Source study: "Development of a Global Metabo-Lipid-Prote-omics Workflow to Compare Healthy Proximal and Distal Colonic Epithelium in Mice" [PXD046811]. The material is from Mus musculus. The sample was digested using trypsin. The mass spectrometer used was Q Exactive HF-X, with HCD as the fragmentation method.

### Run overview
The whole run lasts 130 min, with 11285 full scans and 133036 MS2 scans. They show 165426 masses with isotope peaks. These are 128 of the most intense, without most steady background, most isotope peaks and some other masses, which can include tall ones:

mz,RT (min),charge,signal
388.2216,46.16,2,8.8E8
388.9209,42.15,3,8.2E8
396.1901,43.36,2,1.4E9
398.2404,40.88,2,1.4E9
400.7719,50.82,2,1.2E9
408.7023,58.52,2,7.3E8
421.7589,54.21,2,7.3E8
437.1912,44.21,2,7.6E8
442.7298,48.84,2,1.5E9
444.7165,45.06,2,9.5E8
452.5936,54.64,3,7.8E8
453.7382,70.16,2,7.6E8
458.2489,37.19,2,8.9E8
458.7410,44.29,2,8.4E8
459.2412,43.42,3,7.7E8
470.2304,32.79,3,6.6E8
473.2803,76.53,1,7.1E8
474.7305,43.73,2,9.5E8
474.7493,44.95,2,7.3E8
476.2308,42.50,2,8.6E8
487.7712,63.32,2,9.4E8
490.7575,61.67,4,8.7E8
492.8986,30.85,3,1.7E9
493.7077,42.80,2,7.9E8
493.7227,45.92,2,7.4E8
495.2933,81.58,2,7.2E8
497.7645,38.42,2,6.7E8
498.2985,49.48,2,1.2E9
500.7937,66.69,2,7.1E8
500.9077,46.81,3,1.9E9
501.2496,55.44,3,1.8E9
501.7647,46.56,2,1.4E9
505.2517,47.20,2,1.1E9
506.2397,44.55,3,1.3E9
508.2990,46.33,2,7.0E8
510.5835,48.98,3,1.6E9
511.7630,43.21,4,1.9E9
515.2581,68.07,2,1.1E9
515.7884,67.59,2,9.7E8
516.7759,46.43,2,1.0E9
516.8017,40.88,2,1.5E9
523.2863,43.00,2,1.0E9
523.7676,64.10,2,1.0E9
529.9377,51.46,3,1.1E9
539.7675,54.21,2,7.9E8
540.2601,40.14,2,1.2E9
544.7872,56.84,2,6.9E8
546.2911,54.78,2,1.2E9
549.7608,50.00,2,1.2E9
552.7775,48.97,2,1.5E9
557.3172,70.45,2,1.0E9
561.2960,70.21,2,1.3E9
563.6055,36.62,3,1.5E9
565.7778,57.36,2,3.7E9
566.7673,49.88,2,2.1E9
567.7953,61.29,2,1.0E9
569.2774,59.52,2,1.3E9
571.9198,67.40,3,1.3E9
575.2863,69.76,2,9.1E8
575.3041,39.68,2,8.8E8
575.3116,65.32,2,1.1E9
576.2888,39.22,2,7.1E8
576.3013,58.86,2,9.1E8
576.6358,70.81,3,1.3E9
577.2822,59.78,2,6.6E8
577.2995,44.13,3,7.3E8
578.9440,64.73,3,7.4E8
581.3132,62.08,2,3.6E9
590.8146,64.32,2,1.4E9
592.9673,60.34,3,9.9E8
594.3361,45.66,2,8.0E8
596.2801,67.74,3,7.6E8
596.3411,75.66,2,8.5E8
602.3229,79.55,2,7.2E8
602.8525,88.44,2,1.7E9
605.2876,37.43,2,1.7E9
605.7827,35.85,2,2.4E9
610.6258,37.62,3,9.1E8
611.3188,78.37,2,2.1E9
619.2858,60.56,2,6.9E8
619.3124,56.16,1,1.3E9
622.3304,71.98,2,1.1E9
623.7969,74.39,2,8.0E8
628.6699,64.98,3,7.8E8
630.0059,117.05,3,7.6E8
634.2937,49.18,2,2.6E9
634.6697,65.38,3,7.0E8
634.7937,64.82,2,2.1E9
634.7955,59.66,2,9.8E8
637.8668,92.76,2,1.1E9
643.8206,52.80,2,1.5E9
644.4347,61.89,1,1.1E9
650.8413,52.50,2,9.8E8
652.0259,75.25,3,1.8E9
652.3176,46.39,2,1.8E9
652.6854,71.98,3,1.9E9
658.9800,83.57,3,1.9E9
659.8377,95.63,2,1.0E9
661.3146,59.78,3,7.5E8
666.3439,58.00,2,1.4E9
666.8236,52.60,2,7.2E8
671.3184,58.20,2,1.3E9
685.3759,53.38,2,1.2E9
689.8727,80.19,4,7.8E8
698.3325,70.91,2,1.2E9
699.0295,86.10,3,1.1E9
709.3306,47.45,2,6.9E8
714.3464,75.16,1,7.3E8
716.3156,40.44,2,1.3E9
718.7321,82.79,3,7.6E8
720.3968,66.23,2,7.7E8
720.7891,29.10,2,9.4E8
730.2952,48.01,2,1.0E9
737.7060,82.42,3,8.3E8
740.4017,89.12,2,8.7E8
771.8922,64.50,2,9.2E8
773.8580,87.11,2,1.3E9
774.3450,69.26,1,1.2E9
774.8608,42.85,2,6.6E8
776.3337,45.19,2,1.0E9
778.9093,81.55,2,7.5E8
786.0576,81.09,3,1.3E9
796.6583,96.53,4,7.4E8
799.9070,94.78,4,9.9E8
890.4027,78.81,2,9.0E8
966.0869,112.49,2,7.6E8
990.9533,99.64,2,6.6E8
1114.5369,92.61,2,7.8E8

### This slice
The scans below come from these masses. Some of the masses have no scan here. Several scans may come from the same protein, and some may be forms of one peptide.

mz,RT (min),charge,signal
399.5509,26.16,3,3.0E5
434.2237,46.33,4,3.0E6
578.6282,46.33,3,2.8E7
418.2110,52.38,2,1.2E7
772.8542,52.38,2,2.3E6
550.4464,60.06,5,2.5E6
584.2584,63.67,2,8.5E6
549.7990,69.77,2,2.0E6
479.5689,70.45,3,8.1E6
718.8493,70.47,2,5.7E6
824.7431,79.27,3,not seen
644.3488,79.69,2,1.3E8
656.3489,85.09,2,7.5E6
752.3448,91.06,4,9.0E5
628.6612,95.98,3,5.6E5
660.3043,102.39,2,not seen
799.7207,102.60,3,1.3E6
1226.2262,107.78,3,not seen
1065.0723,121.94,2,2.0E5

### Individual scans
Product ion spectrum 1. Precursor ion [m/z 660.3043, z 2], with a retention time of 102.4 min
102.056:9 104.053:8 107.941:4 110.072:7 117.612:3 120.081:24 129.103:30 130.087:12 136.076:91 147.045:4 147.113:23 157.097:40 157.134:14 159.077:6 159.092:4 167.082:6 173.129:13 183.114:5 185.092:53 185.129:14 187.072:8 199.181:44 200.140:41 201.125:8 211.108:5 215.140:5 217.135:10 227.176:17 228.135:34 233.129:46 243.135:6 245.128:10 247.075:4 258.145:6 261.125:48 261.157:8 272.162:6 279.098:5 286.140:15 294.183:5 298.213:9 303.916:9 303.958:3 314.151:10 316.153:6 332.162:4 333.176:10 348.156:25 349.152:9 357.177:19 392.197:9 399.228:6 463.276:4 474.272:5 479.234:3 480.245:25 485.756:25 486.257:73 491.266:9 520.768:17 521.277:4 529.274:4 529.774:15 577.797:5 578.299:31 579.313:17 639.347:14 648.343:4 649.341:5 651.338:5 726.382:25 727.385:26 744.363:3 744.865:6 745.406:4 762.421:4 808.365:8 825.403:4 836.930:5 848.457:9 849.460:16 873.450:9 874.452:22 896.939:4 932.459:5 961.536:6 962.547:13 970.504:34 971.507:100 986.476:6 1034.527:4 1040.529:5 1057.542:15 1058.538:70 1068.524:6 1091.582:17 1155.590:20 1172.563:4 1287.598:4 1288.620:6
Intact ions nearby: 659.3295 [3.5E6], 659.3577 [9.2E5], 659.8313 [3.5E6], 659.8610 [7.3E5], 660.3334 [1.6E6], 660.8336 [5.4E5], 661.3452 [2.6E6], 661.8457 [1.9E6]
Assigned peaks: nothing assigned
Potential peptides: none found
A peptide near this m/z would explain some peaks: YPSPFFVFGEK/2 at m/z 659.33, with 147.113: y1, 261.125: b2, 333.176: y3, 348.156: b3, 480.245: y4, 579.313: y5, 726.382: y6, 873.450: y7, 970.504: y8, 1057.542: y9

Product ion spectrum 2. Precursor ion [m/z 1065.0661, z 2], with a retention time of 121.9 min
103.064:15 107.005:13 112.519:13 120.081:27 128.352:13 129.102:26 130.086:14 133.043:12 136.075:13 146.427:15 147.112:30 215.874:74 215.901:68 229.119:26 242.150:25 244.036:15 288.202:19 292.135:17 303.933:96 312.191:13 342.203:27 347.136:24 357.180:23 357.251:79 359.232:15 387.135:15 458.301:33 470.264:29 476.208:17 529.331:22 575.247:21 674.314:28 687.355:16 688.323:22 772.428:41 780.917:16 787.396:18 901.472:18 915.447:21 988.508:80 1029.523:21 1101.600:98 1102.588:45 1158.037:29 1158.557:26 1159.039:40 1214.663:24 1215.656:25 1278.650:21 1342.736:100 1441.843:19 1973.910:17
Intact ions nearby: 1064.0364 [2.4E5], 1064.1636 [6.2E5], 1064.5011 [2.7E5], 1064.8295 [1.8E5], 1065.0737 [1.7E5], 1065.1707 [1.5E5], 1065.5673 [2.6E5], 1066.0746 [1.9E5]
Assigned peaks: 129.102: y1-H2O, 130.086: y1-NH3, 147.112: y1, 229.119: b2, 242.150: LQ internal, 312.191: TPL internal, 342.203: b3, 347.136: QW(diox) internal, 357.251: y3, 458.301: y4, 470.264: b4, 529.331: y5, 575.247: DLQW(diox) internal, 688.323: b5, 772.428: y7, 787.396: b6, 901.472: y8, 915.447: b7, 988.508: y9, 1101.600: y10, 1214.663: y11, 1215.656: y11 isotope, 1342.736: y12
Potential peptides:
1. LDLQW(diox)VQILSEGWATPLK	90%
Source protein: Bifunctional 3'-phosphoadenosine 5'-phosphosulfate synthase 2 (Papss2, O88428)

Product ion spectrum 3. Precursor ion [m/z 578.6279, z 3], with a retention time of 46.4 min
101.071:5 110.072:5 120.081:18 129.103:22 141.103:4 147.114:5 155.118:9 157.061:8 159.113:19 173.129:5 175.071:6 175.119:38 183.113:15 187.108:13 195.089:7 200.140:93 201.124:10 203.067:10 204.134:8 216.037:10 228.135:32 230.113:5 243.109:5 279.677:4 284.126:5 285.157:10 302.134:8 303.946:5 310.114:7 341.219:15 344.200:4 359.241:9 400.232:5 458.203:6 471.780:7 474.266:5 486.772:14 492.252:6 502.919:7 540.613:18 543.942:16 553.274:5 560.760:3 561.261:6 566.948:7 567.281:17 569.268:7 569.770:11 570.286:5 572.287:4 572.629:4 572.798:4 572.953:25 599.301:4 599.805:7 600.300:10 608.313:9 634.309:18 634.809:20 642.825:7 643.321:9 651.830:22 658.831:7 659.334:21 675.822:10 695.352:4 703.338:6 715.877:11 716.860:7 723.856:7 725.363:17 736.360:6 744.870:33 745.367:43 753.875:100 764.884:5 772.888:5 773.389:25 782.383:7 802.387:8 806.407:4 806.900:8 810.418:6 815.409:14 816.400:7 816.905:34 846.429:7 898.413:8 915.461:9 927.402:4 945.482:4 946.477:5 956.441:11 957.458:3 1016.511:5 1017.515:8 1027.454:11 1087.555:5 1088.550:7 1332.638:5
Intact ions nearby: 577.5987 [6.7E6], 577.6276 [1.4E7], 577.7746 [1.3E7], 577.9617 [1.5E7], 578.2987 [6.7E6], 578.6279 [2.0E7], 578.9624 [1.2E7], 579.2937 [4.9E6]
Assigned peaks: 120.081: imm(F), 175.119: y1, 200.140: a2, 228.135: b2, 279.677: y4²⁺, 285.157: b3, 344.200: y5²⁺, 458.203: GDRE internal, 486.772: y7²⁺, 502.919: y13³⁺, 540.613: y14³⁺, 572.287: b6-H2O, 572.629: prec-H2O³⁺, 572.798: y9²⁺, 572.953: prec-NH3³⁺, 599.805: y10-NH3²⁺, 608.313: y10²⁺, 642.825: y11-H2O²⁺, 643.321: y11-NH3²⁺, 651.830: y11²⁺, 725.363: y12²⁺, 744.870: y13-H2O²⁺, 745.367: y13-NH3²⁺, 753.875: y13²⁺, 810.418: y14²⁺, 1087.555: y8
Potential peptides:
1. NLGFSAGDREENIRR	99%
Source protein: Bifunctional 3'-phosphoadenosine 5'-phosphosulfate synthase 2 (Papss2, O88428)

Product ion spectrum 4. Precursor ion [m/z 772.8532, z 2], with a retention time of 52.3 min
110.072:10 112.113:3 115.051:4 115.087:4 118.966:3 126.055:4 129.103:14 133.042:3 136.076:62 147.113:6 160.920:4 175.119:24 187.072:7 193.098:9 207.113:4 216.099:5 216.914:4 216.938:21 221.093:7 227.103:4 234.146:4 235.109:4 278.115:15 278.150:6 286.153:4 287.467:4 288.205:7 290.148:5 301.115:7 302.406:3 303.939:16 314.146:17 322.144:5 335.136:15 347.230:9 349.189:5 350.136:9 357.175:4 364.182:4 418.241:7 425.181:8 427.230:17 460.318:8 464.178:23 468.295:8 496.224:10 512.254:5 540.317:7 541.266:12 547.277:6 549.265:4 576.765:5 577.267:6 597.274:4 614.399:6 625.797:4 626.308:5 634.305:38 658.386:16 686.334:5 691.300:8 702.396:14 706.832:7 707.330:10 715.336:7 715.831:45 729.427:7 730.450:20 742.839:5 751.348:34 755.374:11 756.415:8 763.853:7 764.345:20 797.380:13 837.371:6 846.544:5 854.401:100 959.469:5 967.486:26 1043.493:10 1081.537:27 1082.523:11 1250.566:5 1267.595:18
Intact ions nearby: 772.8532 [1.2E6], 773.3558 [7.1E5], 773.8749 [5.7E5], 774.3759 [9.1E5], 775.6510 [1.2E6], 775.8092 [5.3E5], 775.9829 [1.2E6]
Assigned peaks: 115.051: b1, 136.076: imm(Y), 175.119: y1, 187.072: GE internal, 193.098: YG-CO internal, 221.093: YG internal, 278.115: b2, 290.148: y2, 301.115: GEN internal, 335.136: b3, 350.136: YGE internal, 357.175: ENI internal, 418.241: y3, 464.178: b4, 541.266: y9²⁺, 547.277: y4, 597.274: y10-NH3²⁺, 625.797: y11-NH3²⁺, 634.305: y5, 691.300: b6, 706.832: y12-H2O²⁺, 707.330: y12-NH3²⁺, 715.831: y12²⁺, 763.853: prec-H2O²⁺, 764.345: prec-NH3²⁺, 797.380: y6, 837.371: y7-NH3, 854.401: y7, 967.486: y8, 1081.537: y9, 1250.566: y11-NH3, 1267.595: y11
Potential peptides:
1. (carb)-AYGENIGYSEKDR	90%
Source protein: Sodium/potassium-transporting ATPase subunit beta-1 (Atp1b1, P14094)

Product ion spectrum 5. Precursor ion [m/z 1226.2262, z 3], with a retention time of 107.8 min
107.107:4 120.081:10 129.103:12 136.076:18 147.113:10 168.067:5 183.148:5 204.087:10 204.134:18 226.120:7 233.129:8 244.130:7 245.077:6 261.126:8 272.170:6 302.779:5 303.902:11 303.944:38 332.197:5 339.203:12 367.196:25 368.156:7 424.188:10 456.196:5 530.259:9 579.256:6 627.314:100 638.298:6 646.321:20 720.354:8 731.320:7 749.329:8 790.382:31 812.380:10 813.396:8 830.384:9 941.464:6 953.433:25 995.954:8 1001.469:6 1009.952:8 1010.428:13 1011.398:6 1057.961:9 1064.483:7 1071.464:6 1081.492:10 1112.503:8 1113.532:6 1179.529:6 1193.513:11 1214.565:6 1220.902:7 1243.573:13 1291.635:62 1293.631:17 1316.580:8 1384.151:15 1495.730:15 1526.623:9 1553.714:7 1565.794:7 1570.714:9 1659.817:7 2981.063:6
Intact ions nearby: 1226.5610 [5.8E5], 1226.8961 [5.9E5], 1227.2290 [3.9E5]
Assigned peaks: 120.081: imm(F), 129.103: y1-H2O, 136.076: imm(Y), 147.113: y1, 204.134: y2, 244.130: DK internal, 245.077: b2, 339.203: PLQ internal, 367.196: y3, 424.188: YYP internal, 530.259: y4, 627.314: y5, 646.321: y10²⁺, 731.320: b6, 790.382: y6, 812.380: b7-H2O, 830.384: b7, 953.433: y7, 1001.469: b9, 1009.952: b18²⁺, 1064.483: y8-NH3, 1081.492: y8, 1193.513: b21²⁺, 1243.573: b11, 1291.635: y10, 1495.730: y12, 1553.714: b13
Potential peptides:
1. DEDKDKVGNIEYFGMGGYYGFPLQYYPYYGK	99%
Source protein: Sodium/potassium-transporting ATPase subunit beta-1 (Atp1b1, P14094)

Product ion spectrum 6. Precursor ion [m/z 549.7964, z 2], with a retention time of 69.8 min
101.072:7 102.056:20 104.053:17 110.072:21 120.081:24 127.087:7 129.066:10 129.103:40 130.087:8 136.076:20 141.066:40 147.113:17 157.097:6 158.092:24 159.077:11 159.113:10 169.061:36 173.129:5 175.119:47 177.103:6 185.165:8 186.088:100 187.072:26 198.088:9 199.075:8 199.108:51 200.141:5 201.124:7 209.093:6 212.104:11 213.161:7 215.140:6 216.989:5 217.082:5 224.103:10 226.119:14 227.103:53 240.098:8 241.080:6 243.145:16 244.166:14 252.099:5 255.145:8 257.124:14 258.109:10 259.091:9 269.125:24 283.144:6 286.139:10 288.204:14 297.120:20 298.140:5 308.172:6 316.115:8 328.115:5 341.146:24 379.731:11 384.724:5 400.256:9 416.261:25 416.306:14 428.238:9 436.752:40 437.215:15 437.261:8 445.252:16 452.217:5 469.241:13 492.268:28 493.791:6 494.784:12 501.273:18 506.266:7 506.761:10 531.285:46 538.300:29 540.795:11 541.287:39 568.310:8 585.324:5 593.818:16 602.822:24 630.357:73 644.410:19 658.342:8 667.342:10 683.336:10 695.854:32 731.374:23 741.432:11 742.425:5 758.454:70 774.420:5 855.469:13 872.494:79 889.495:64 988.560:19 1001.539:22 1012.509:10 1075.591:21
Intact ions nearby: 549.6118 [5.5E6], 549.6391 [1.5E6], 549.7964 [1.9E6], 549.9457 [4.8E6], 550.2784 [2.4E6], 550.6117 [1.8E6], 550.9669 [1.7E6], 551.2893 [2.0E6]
Assigned peaks: 101.072: imm(Q), 102.056: imm(E), 158.092: y1-NH3, 175.119: y1, 199.108: a2, 209.093: b2-H2O, 226.119: b4-H2O²⁺, 227.103: b2, 243.145: NK internal, 288.204: y2, 341.146: b3, 379.731: y6²⁺, 416.261: y3, 428.238: y7-NH3²⁺, 436.752: y7²⁺, 452.217: b4-NH3, 469.241: b4, 492.268: y8-H2O²⁺, 501.273: y8²⁺, 531.285: y4, 540.795: prec-H2O²⁺, 541.287: prec-NH3²⁺, 568.310: b5, 630.357: y5, 683.336: b6, 741.432: y6-NH3, 758.454: y6, 855.469: y7-NH3, 872.494: y7, 1001.539: y8
Potential peptides:
1. PENKVDQIR	99%
Source protein: Bifunctional 3'-phosphoadenosine 5'-phosphosulfate synthase 2 (Papss2, O88428)

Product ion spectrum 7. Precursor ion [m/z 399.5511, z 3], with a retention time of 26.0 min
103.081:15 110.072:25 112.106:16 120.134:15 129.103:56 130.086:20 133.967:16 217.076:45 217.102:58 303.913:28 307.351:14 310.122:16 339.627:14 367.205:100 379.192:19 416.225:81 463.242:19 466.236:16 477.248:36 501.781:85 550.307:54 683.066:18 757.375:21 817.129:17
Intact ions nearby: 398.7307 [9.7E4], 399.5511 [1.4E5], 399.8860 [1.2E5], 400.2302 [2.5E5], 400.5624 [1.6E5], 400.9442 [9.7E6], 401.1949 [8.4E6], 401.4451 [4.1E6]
Assigned peaks: nothing assigned
Potential peptides: no confident match

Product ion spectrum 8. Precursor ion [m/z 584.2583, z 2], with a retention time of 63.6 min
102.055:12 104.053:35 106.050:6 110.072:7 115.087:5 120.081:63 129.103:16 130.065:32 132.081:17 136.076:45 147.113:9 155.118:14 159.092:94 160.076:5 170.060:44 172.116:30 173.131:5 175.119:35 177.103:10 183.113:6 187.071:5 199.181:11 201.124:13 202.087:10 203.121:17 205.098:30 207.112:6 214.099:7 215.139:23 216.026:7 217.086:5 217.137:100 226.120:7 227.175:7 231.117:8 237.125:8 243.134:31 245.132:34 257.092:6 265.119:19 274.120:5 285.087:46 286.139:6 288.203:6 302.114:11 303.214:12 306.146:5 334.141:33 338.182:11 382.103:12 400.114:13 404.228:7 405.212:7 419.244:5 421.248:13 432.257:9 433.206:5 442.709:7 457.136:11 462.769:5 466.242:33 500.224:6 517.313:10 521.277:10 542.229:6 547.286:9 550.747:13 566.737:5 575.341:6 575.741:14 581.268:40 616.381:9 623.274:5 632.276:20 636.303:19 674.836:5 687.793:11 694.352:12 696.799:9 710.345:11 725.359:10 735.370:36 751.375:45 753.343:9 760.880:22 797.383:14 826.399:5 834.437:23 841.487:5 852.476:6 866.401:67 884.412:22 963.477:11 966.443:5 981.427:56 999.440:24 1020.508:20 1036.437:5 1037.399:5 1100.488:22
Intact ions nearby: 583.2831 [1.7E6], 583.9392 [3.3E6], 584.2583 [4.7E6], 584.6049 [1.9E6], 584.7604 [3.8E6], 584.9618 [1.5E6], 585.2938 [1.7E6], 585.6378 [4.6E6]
Assigned peaks: 136.076: imm(Y), 159.092: imm(W), 175.119: y1, 274.120: a2, 286.139: DGL internal, 302.114: b2, 338.182: y2, 466.242: y3, 575.741: prec-NH3²⁺, 581.268: y4, 694.352: y5, 751.375: y6, 866.401: y7, 981.427: y8
Potential peptides:
1. WDDGLDQYR	99%
Source protein: Bifunctional 3'-phosphoadenosine 5'-phosphosulfate synthase 2 (Papss2, O88428)
Apparently also in the isolation window: MLLEYTDSSYDEKR/3 at m/z 583.94, with 245.132: b2, 303.214: y2, 432.257: y3, 547.286: y4, 710.345: y5, 797.383: y6, 884.412: y7, 999.440: y8, 1100.488: y9

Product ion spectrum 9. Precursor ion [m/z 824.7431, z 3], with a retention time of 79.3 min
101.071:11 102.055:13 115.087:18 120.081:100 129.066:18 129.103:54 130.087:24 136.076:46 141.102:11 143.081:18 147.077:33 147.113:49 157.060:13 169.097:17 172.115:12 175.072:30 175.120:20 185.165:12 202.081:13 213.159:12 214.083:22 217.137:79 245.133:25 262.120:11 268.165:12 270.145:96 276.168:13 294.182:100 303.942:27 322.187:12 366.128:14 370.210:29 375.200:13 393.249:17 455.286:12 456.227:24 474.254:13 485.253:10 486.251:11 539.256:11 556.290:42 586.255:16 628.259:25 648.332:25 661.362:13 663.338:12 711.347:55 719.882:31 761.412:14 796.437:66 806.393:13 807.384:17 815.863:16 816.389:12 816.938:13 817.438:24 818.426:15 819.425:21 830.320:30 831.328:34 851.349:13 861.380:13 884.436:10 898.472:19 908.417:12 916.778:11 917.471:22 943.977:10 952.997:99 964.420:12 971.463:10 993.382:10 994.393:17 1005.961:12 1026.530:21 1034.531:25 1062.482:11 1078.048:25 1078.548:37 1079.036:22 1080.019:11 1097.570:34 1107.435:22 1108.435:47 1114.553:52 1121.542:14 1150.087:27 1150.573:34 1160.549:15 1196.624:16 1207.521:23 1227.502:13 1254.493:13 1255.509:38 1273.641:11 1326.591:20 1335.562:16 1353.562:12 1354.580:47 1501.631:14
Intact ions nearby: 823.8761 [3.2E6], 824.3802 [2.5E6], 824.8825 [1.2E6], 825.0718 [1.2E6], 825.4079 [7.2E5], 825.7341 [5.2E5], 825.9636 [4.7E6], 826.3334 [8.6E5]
Assigned peaks: 102.055: imm(E), 120.081: imm(F), 129.103: y1-H2O, 130.087: y1-NH3, 136.076: imm(Y), 147.113: y1, 217.137: a2, 245.133: b2, 474.254: y4, 1079.036: y20²⁺, 1114.553: y21²⁺
Potential peptides:
1. MIAGANFYIVGRDPAGMPHPETK	60%
2. something else	40%
Source protein: Bifunctional 3'-phosphoadenosine 5'-phosphosulfate synthase 2 (Papss2, O88428), if the peptide is right

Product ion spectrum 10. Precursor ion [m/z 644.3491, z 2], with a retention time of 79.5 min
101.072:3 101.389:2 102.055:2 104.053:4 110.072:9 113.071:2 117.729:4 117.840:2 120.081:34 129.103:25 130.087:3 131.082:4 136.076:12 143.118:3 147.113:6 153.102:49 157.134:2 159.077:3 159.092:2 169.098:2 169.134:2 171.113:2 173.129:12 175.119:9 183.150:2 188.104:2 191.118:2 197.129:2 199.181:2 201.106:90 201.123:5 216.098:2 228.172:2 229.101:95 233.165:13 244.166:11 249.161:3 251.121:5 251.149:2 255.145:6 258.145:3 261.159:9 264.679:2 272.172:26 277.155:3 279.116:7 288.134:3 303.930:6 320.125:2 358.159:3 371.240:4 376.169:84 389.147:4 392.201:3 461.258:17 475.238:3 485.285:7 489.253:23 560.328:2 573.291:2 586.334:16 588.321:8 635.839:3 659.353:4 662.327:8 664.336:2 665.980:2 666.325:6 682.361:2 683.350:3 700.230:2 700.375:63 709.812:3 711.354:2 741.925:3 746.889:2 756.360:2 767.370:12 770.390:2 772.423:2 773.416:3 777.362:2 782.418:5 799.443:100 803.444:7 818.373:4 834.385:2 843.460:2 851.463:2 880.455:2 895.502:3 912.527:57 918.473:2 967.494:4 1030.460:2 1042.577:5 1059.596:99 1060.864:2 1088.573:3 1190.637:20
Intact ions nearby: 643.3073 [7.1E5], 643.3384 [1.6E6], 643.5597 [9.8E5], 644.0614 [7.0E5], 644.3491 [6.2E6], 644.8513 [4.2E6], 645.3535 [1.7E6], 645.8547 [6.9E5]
Assigned peaks: 104.053: imm(M), 120.081: imm(F), 169.134: VP-CO internal, 175.119: y1, 188.104: NT-CO internal, 197.129: VP internal, 201.106: a2, 216.098: NT internal, 229.101: b2, 233.165: FI-CO internal, 251.121: MF-CO internal, 255.145: y2-NH3, 261.159: FI internal, 272.172: y2, 279.116: MF internal, 358.159: b3-H2O, 371.240: y3, 376.169: b3, 392.201: MFI internal, 461.258: a4, 485.285: y4, 489.253: b4, 560.328: a5, 586.334: y5, 588.321: b5, 635.839: prec-NH3²⁺, 682.361: y6-H2O, 683.350: y6-NH3, 700.375: y6, 782.418: y7-NH3, 799.443: y7, 895.502: y8-NH3, 912.527: y8, 1042.577: y9-NH3, 1059.596: y9, 1190.637: y10
Potential peptides:
1. PMFIVNTNVPR	99%
Source protein: Macrophage migration inhibitory factor (Mif, P34884)

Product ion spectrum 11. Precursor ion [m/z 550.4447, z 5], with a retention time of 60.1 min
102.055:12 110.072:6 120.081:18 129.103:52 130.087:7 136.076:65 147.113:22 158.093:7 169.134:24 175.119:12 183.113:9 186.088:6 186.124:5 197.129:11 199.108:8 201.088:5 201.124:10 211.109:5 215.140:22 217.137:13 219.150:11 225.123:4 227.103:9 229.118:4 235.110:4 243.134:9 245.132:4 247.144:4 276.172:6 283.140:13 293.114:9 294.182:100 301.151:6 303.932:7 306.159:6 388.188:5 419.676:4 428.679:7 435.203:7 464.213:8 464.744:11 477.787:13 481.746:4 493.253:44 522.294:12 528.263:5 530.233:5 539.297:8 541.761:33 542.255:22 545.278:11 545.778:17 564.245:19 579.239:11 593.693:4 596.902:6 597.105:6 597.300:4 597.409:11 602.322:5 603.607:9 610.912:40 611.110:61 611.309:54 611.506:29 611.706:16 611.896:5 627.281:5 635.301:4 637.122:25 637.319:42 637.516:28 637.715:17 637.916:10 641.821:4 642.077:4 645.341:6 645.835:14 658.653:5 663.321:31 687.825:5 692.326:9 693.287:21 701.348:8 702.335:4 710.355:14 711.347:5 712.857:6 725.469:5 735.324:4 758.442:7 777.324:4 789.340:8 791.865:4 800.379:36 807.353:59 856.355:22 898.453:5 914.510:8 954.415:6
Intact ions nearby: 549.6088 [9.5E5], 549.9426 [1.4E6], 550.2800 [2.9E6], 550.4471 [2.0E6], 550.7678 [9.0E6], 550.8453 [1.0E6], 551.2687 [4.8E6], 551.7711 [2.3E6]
Assigned peaks: nothing assigned
Potential peptides: no peptide assigned

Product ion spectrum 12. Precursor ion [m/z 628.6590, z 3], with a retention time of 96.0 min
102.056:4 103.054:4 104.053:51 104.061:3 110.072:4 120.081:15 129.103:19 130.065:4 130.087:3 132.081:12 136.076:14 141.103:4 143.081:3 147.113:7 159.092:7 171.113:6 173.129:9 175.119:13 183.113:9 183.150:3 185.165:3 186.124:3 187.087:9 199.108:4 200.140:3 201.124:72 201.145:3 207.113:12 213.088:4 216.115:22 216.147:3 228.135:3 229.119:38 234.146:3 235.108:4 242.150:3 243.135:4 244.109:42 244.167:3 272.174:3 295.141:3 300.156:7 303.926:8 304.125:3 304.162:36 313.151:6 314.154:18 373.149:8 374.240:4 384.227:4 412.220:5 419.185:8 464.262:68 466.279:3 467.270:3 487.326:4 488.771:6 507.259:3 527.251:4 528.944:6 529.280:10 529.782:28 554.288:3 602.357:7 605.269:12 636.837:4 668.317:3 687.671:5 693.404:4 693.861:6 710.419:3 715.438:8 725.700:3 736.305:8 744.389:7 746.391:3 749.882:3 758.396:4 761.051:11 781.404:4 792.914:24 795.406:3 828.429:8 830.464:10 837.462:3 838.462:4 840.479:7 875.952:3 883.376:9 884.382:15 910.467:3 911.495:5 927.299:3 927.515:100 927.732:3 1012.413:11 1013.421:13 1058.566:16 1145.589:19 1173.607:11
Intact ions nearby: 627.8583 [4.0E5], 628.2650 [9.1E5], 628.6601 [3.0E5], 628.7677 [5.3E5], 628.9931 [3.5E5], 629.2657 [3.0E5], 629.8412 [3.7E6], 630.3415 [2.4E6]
Assigned peaks: 120.081: imm(F), 136.076: imm(Y), 175.119: y1, 201.124: a2, 229.119: b2, 295.141: PTN-H2O internal, 300.156: b3, 313.151: PTN internal, 412.220: y6-NH3²⁺, 466.279: y3, 528.944: y13³⁺, 529.280: y13³⁺ isotope, 636.837: y10²⁺, 693.404: y5, 693.861: y11²⁺, 744.389: y12²⁺, 792.914: y13²⁺, 828.429: y14²⁺, 840.479: y6, 1058.566: y8, 1173.607: y9
Potential peptides:
1. DLAPTNVDFAFNLYKR	99%
Source protein: Corticosteroid-binding globulin (Serpina6, Q06770)

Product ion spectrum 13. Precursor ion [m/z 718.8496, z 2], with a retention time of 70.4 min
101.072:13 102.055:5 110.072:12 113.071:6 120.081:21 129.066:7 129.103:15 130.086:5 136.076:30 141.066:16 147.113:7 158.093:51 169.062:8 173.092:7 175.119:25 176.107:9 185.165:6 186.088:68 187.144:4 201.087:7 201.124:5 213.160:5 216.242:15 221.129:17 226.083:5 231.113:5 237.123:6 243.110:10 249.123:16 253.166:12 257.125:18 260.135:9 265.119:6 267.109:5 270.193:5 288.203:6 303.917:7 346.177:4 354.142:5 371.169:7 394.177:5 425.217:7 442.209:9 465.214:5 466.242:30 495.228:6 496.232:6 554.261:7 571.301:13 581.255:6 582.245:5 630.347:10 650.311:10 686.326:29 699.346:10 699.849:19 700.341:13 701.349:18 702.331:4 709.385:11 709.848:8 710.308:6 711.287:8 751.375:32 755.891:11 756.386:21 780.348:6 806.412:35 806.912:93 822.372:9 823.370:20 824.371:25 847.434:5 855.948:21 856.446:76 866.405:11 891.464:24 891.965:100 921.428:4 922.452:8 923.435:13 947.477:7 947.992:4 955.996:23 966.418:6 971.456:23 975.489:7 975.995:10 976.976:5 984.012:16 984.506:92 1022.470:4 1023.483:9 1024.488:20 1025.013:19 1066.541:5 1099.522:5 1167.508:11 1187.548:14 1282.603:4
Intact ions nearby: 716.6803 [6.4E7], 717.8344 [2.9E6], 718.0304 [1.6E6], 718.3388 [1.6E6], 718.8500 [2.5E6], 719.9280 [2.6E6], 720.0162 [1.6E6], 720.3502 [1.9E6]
Relative to scan 8, this peptide measures about 269.18 Da heavier. The peaks in common include that scan's y1, y3, y6 and y7. Shifted by that mass: that scan's b2 to 571.301 (b4 here).
Assigned peaks: 101.072: imm(Q), 136.076: imm(Y), 158.093: y1-NH3, 175.119: y1, 253.166: b2-NH3, 270.193: b2, 466.242: y3, 571.301: b4, 686.326: b5, 709.848: prec-H2O²⁺, 751.375: y6, 866.405: y7, 971.456: b8, 1099.522: b9, 1167.508: y9
Potential peptides:
1. IRWDDGLDQYR	99%
Source protein: Bifunctional 3'-phosphoadenosine 5'-phosphosulfate synthase 2 (Papss2, O88428)
Apparently also in the isolation window: NAGQAVTIVAQYRPEEYSR/3 at m/z 718.03, with 186.088: b2, 243.110: b3, 371.169: b4, 425.217: y3, 442.209: b5, 554.261: y4, 780.348: y6

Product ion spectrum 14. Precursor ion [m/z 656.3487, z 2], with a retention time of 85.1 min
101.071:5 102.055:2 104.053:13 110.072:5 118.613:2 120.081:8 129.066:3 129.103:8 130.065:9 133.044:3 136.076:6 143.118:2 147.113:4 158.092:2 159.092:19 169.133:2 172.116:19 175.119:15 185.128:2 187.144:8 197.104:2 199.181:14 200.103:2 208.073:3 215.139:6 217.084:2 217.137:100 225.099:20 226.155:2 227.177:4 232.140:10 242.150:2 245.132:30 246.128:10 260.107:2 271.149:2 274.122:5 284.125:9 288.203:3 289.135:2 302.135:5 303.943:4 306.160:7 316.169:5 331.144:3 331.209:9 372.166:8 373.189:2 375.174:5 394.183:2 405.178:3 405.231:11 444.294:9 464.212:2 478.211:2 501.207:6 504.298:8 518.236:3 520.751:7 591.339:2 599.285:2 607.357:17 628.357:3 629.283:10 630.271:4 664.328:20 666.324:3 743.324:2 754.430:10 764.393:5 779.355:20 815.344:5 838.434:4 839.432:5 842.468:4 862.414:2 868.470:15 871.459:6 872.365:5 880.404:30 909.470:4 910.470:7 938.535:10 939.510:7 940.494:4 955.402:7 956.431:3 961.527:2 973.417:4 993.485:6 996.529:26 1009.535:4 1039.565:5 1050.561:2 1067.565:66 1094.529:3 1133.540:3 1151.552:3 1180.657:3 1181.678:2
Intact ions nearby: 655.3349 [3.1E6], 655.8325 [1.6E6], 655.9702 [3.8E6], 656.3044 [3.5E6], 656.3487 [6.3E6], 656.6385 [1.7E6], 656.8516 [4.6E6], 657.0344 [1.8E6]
Assigned peaks: 101.071: AG-CO internal, 104.053: imm(M), 120.081: imm(F), 129.066: AG internal, 136.076: imm(Y), 158.092: y1-NH3, 175.119: y1, 185.128: IA internal, 200.103: AGA internal, 217.137: a2, 232.140: y2, 242.150: IAG internal, 245.132: b2, 316.169: b3, 331.209: y3, 373.189: b4, 444.294: y4, 607.357: y5, 754.430: y6, 868.470: y7, 939.510: y8, 996.529: y9, 1067.565: y10, 1180.657: y11
Potential peptides:
1. MIAGANFYIVGR	99%
Source protein: Bifunctional 3'-phosphoadenosine 5'-phosphosulfate synthase 2 (Papss2, O88428)
Apparently also in the isolation window: SHFEQWGTLTDC(cam)VVMR/3 at m/z 655.97, with 225.099: b2, 306.160: y2, 372.166: b3, 405.231: y3, 501.207: b4, 504.298: y4, 664.328: y5, 779.355: y6, 815.344: b6, 872.365: b7, 880.404: y7, 973.417: b8, 993.485: y8, 1094.529: y9, 1151.552: y10

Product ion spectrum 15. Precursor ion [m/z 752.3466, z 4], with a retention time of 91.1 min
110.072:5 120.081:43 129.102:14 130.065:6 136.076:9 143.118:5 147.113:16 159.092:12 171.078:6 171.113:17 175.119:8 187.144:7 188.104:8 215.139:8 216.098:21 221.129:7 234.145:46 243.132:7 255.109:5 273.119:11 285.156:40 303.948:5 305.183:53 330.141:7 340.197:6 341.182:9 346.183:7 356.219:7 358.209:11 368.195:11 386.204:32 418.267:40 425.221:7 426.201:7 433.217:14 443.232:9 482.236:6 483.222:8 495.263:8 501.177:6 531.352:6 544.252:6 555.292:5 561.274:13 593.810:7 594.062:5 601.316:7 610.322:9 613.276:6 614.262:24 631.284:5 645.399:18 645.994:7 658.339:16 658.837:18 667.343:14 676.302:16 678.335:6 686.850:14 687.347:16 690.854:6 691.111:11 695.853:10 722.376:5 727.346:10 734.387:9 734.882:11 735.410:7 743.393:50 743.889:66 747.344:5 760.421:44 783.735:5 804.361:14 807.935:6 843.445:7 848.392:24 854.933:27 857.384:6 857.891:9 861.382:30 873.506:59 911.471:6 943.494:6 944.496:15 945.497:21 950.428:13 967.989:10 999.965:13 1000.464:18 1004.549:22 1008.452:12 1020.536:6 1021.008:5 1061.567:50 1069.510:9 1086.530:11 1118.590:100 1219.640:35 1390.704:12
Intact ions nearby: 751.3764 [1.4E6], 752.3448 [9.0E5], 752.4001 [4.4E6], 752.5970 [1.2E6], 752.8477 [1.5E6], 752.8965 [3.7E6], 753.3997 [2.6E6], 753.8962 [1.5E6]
Assigned peaks: 110.072: imm(H), 120.081: imm(F), 136.076: imm(Y), 159.092: imm(W), 175.119: y1, 330.141: y6-NH3²⁺, 346.183: y3, 433.217: y4, 561.274: y5, 676.302: y6, 747.344: y7, 804.361: y8, 848.392: b7, 857.384: b15²⁺, 857.891: b15²⁺ isotope, 861.382: y9, 950.428: b16²⁺, 999.965: b17²⁺, 1000.464: b17²⁺ isotope, 1008.452: y10
Potential peptides:
1. YEHASFLPSC(cam)SPHSIWVFGGADQSGNR	99%
Source protein: Rab9 effector protein with kelch motifs (Rabepk, Q8VCH5)
Apparently also in the isolation window: IGNTGGMLDNILASK/2 at m/z 752.40, with 147.113: y1, 171.113: b2, 234.145: y2, 285.156: b3, 305.183: y3, 386.204: b4, 418.267: y4, 531.352: y5, 631.284: b7, 760.421: y7, 873.506: y8, 1004.549: y9, 1061.567: y10, 1086.530: b11, 1118.590: y11, 1219.640: y12, 1390.704: y14

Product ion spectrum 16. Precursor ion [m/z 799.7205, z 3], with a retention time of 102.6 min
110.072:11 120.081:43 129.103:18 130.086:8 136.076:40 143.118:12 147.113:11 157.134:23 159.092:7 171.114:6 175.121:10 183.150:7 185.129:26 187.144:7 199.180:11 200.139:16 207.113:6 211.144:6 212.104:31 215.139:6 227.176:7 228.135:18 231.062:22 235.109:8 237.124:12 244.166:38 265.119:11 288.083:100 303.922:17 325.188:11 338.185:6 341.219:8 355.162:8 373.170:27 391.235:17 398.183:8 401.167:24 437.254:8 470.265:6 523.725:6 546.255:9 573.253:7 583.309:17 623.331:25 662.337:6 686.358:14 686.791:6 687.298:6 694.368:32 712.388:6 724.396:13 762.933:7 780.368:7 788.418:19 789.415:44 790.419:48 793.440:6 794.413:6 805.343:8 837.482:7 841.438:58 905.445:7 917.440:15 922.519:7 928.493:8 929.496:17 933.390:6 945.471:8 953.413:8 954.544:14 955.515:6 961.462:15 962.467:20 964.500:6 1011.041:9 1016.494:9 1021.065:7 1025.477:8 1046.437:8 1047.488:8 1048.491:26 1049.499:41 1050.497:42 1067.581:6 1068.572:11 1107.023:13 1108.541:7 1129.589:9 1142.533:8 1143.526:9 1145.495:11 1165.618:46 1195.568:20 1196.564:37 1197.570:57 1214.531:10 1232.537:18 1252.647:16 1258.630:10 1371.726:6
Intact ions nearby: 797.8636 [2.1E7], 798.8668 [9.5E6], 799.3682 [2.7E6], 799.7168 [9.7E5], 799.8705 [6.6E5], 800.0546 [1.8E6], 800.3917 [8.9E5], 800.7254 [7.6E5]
Assigned peaks: 110.072: imm(H), 120.081: imm(F), 136.076: imm(Y), 157.134: a2, 159.092: imm(W), 175.121: y1, 185.129: b2, 325.188: PNI internal, 338.185: y2, 437.254: y3, 523.725: b9²⁺, 573.253: b10²⁺, 583.309: y9²⁺, 623.331: y4, 694.368: y5, 841.438: y6, 945.471: y16²⁺, 1016.494: y17-H2O²⁺, 1025.477: y17²⁺, 1046.437: b9, 1068.572: y8, 1107.023: y18²⁺, 1142.533: y19²⁺, 1145.495: b10, 1165.618: y9, 1214.531: b11-H2O, 1232.537: b11, 1252.647: y10
Potential peptides:
1. IAYC(cam)TADHNVSPNIFAWVYR	99%
Source protein: PTB-containing, cubilin and LRP1-interacting protein (Pid1, Q3UBG2)

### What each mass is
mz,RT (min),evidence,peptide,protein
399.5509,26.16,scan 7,unassigned,-
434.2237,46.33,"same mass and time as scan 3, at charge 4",NLGFSAGDREENIRR,Papss2
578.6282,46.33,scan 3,NLGFSAGDREENIRR,Papss2
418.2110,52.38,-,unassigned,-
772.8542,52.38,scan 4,(carb)-AYGENIGYSEKDR,Atp1b1
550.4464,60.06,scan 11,unassigned,-
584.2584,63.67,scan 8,WDDGLDQYR,Papss2
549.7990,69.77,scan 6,PENKVDQIR,Papss2
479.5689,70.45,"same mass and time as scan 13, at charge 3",IRWDDGLDQYR,Papss2
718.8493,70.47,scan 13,IRWDDGLDQYR,Papss2
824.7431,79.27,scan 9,MIAGANFYIVGRDPAGMPHPETK (uncertain),"Papss2, if the peptide is right"
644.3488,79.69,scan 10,PMFIVNTNVPR,Mif
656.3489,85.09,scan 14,MIAGANFYIVGR,Papss2
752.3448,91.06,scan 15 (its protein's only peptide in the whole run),YEHASFLPSC(cam)SPHSIWVFGGADQSGNR,Rabepk (rests on one peptide)
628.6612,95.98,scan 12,DLAPTNVDFAFNLYKR,Serpina6
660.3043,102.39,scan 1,unassigned,-
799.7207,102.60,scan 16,IAYC(cam)TADHNVSPNIFAWVYR,Pid1
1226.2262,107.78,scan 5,DEDKDKVGNIEYFGMGGYYGFPLQYYPYYGK,Atp1b1
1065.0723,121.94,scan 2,LDLQW(diox)VQILSEGWATPLK,Papss2

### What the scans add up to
- Scans 2, 3, 6, 8, 13 and 14: 6 peptides of Bifunctional 3'-phosphoadenosine 5'-phosphosulfate synthase 2 (Papss2, O88428). These scans cover residues 89-103, 231-239, 253-270, 383-393 and 507-518 of its 621 residues. Scan 9 may belong here too.
- Scans 4 and 5: 2 peptides of Sodium/potassium-transporting ATPase subunit beta-1 (Atp1b1, P14094). These scans cover residues 219-249 and 279-291 of its 304 residues.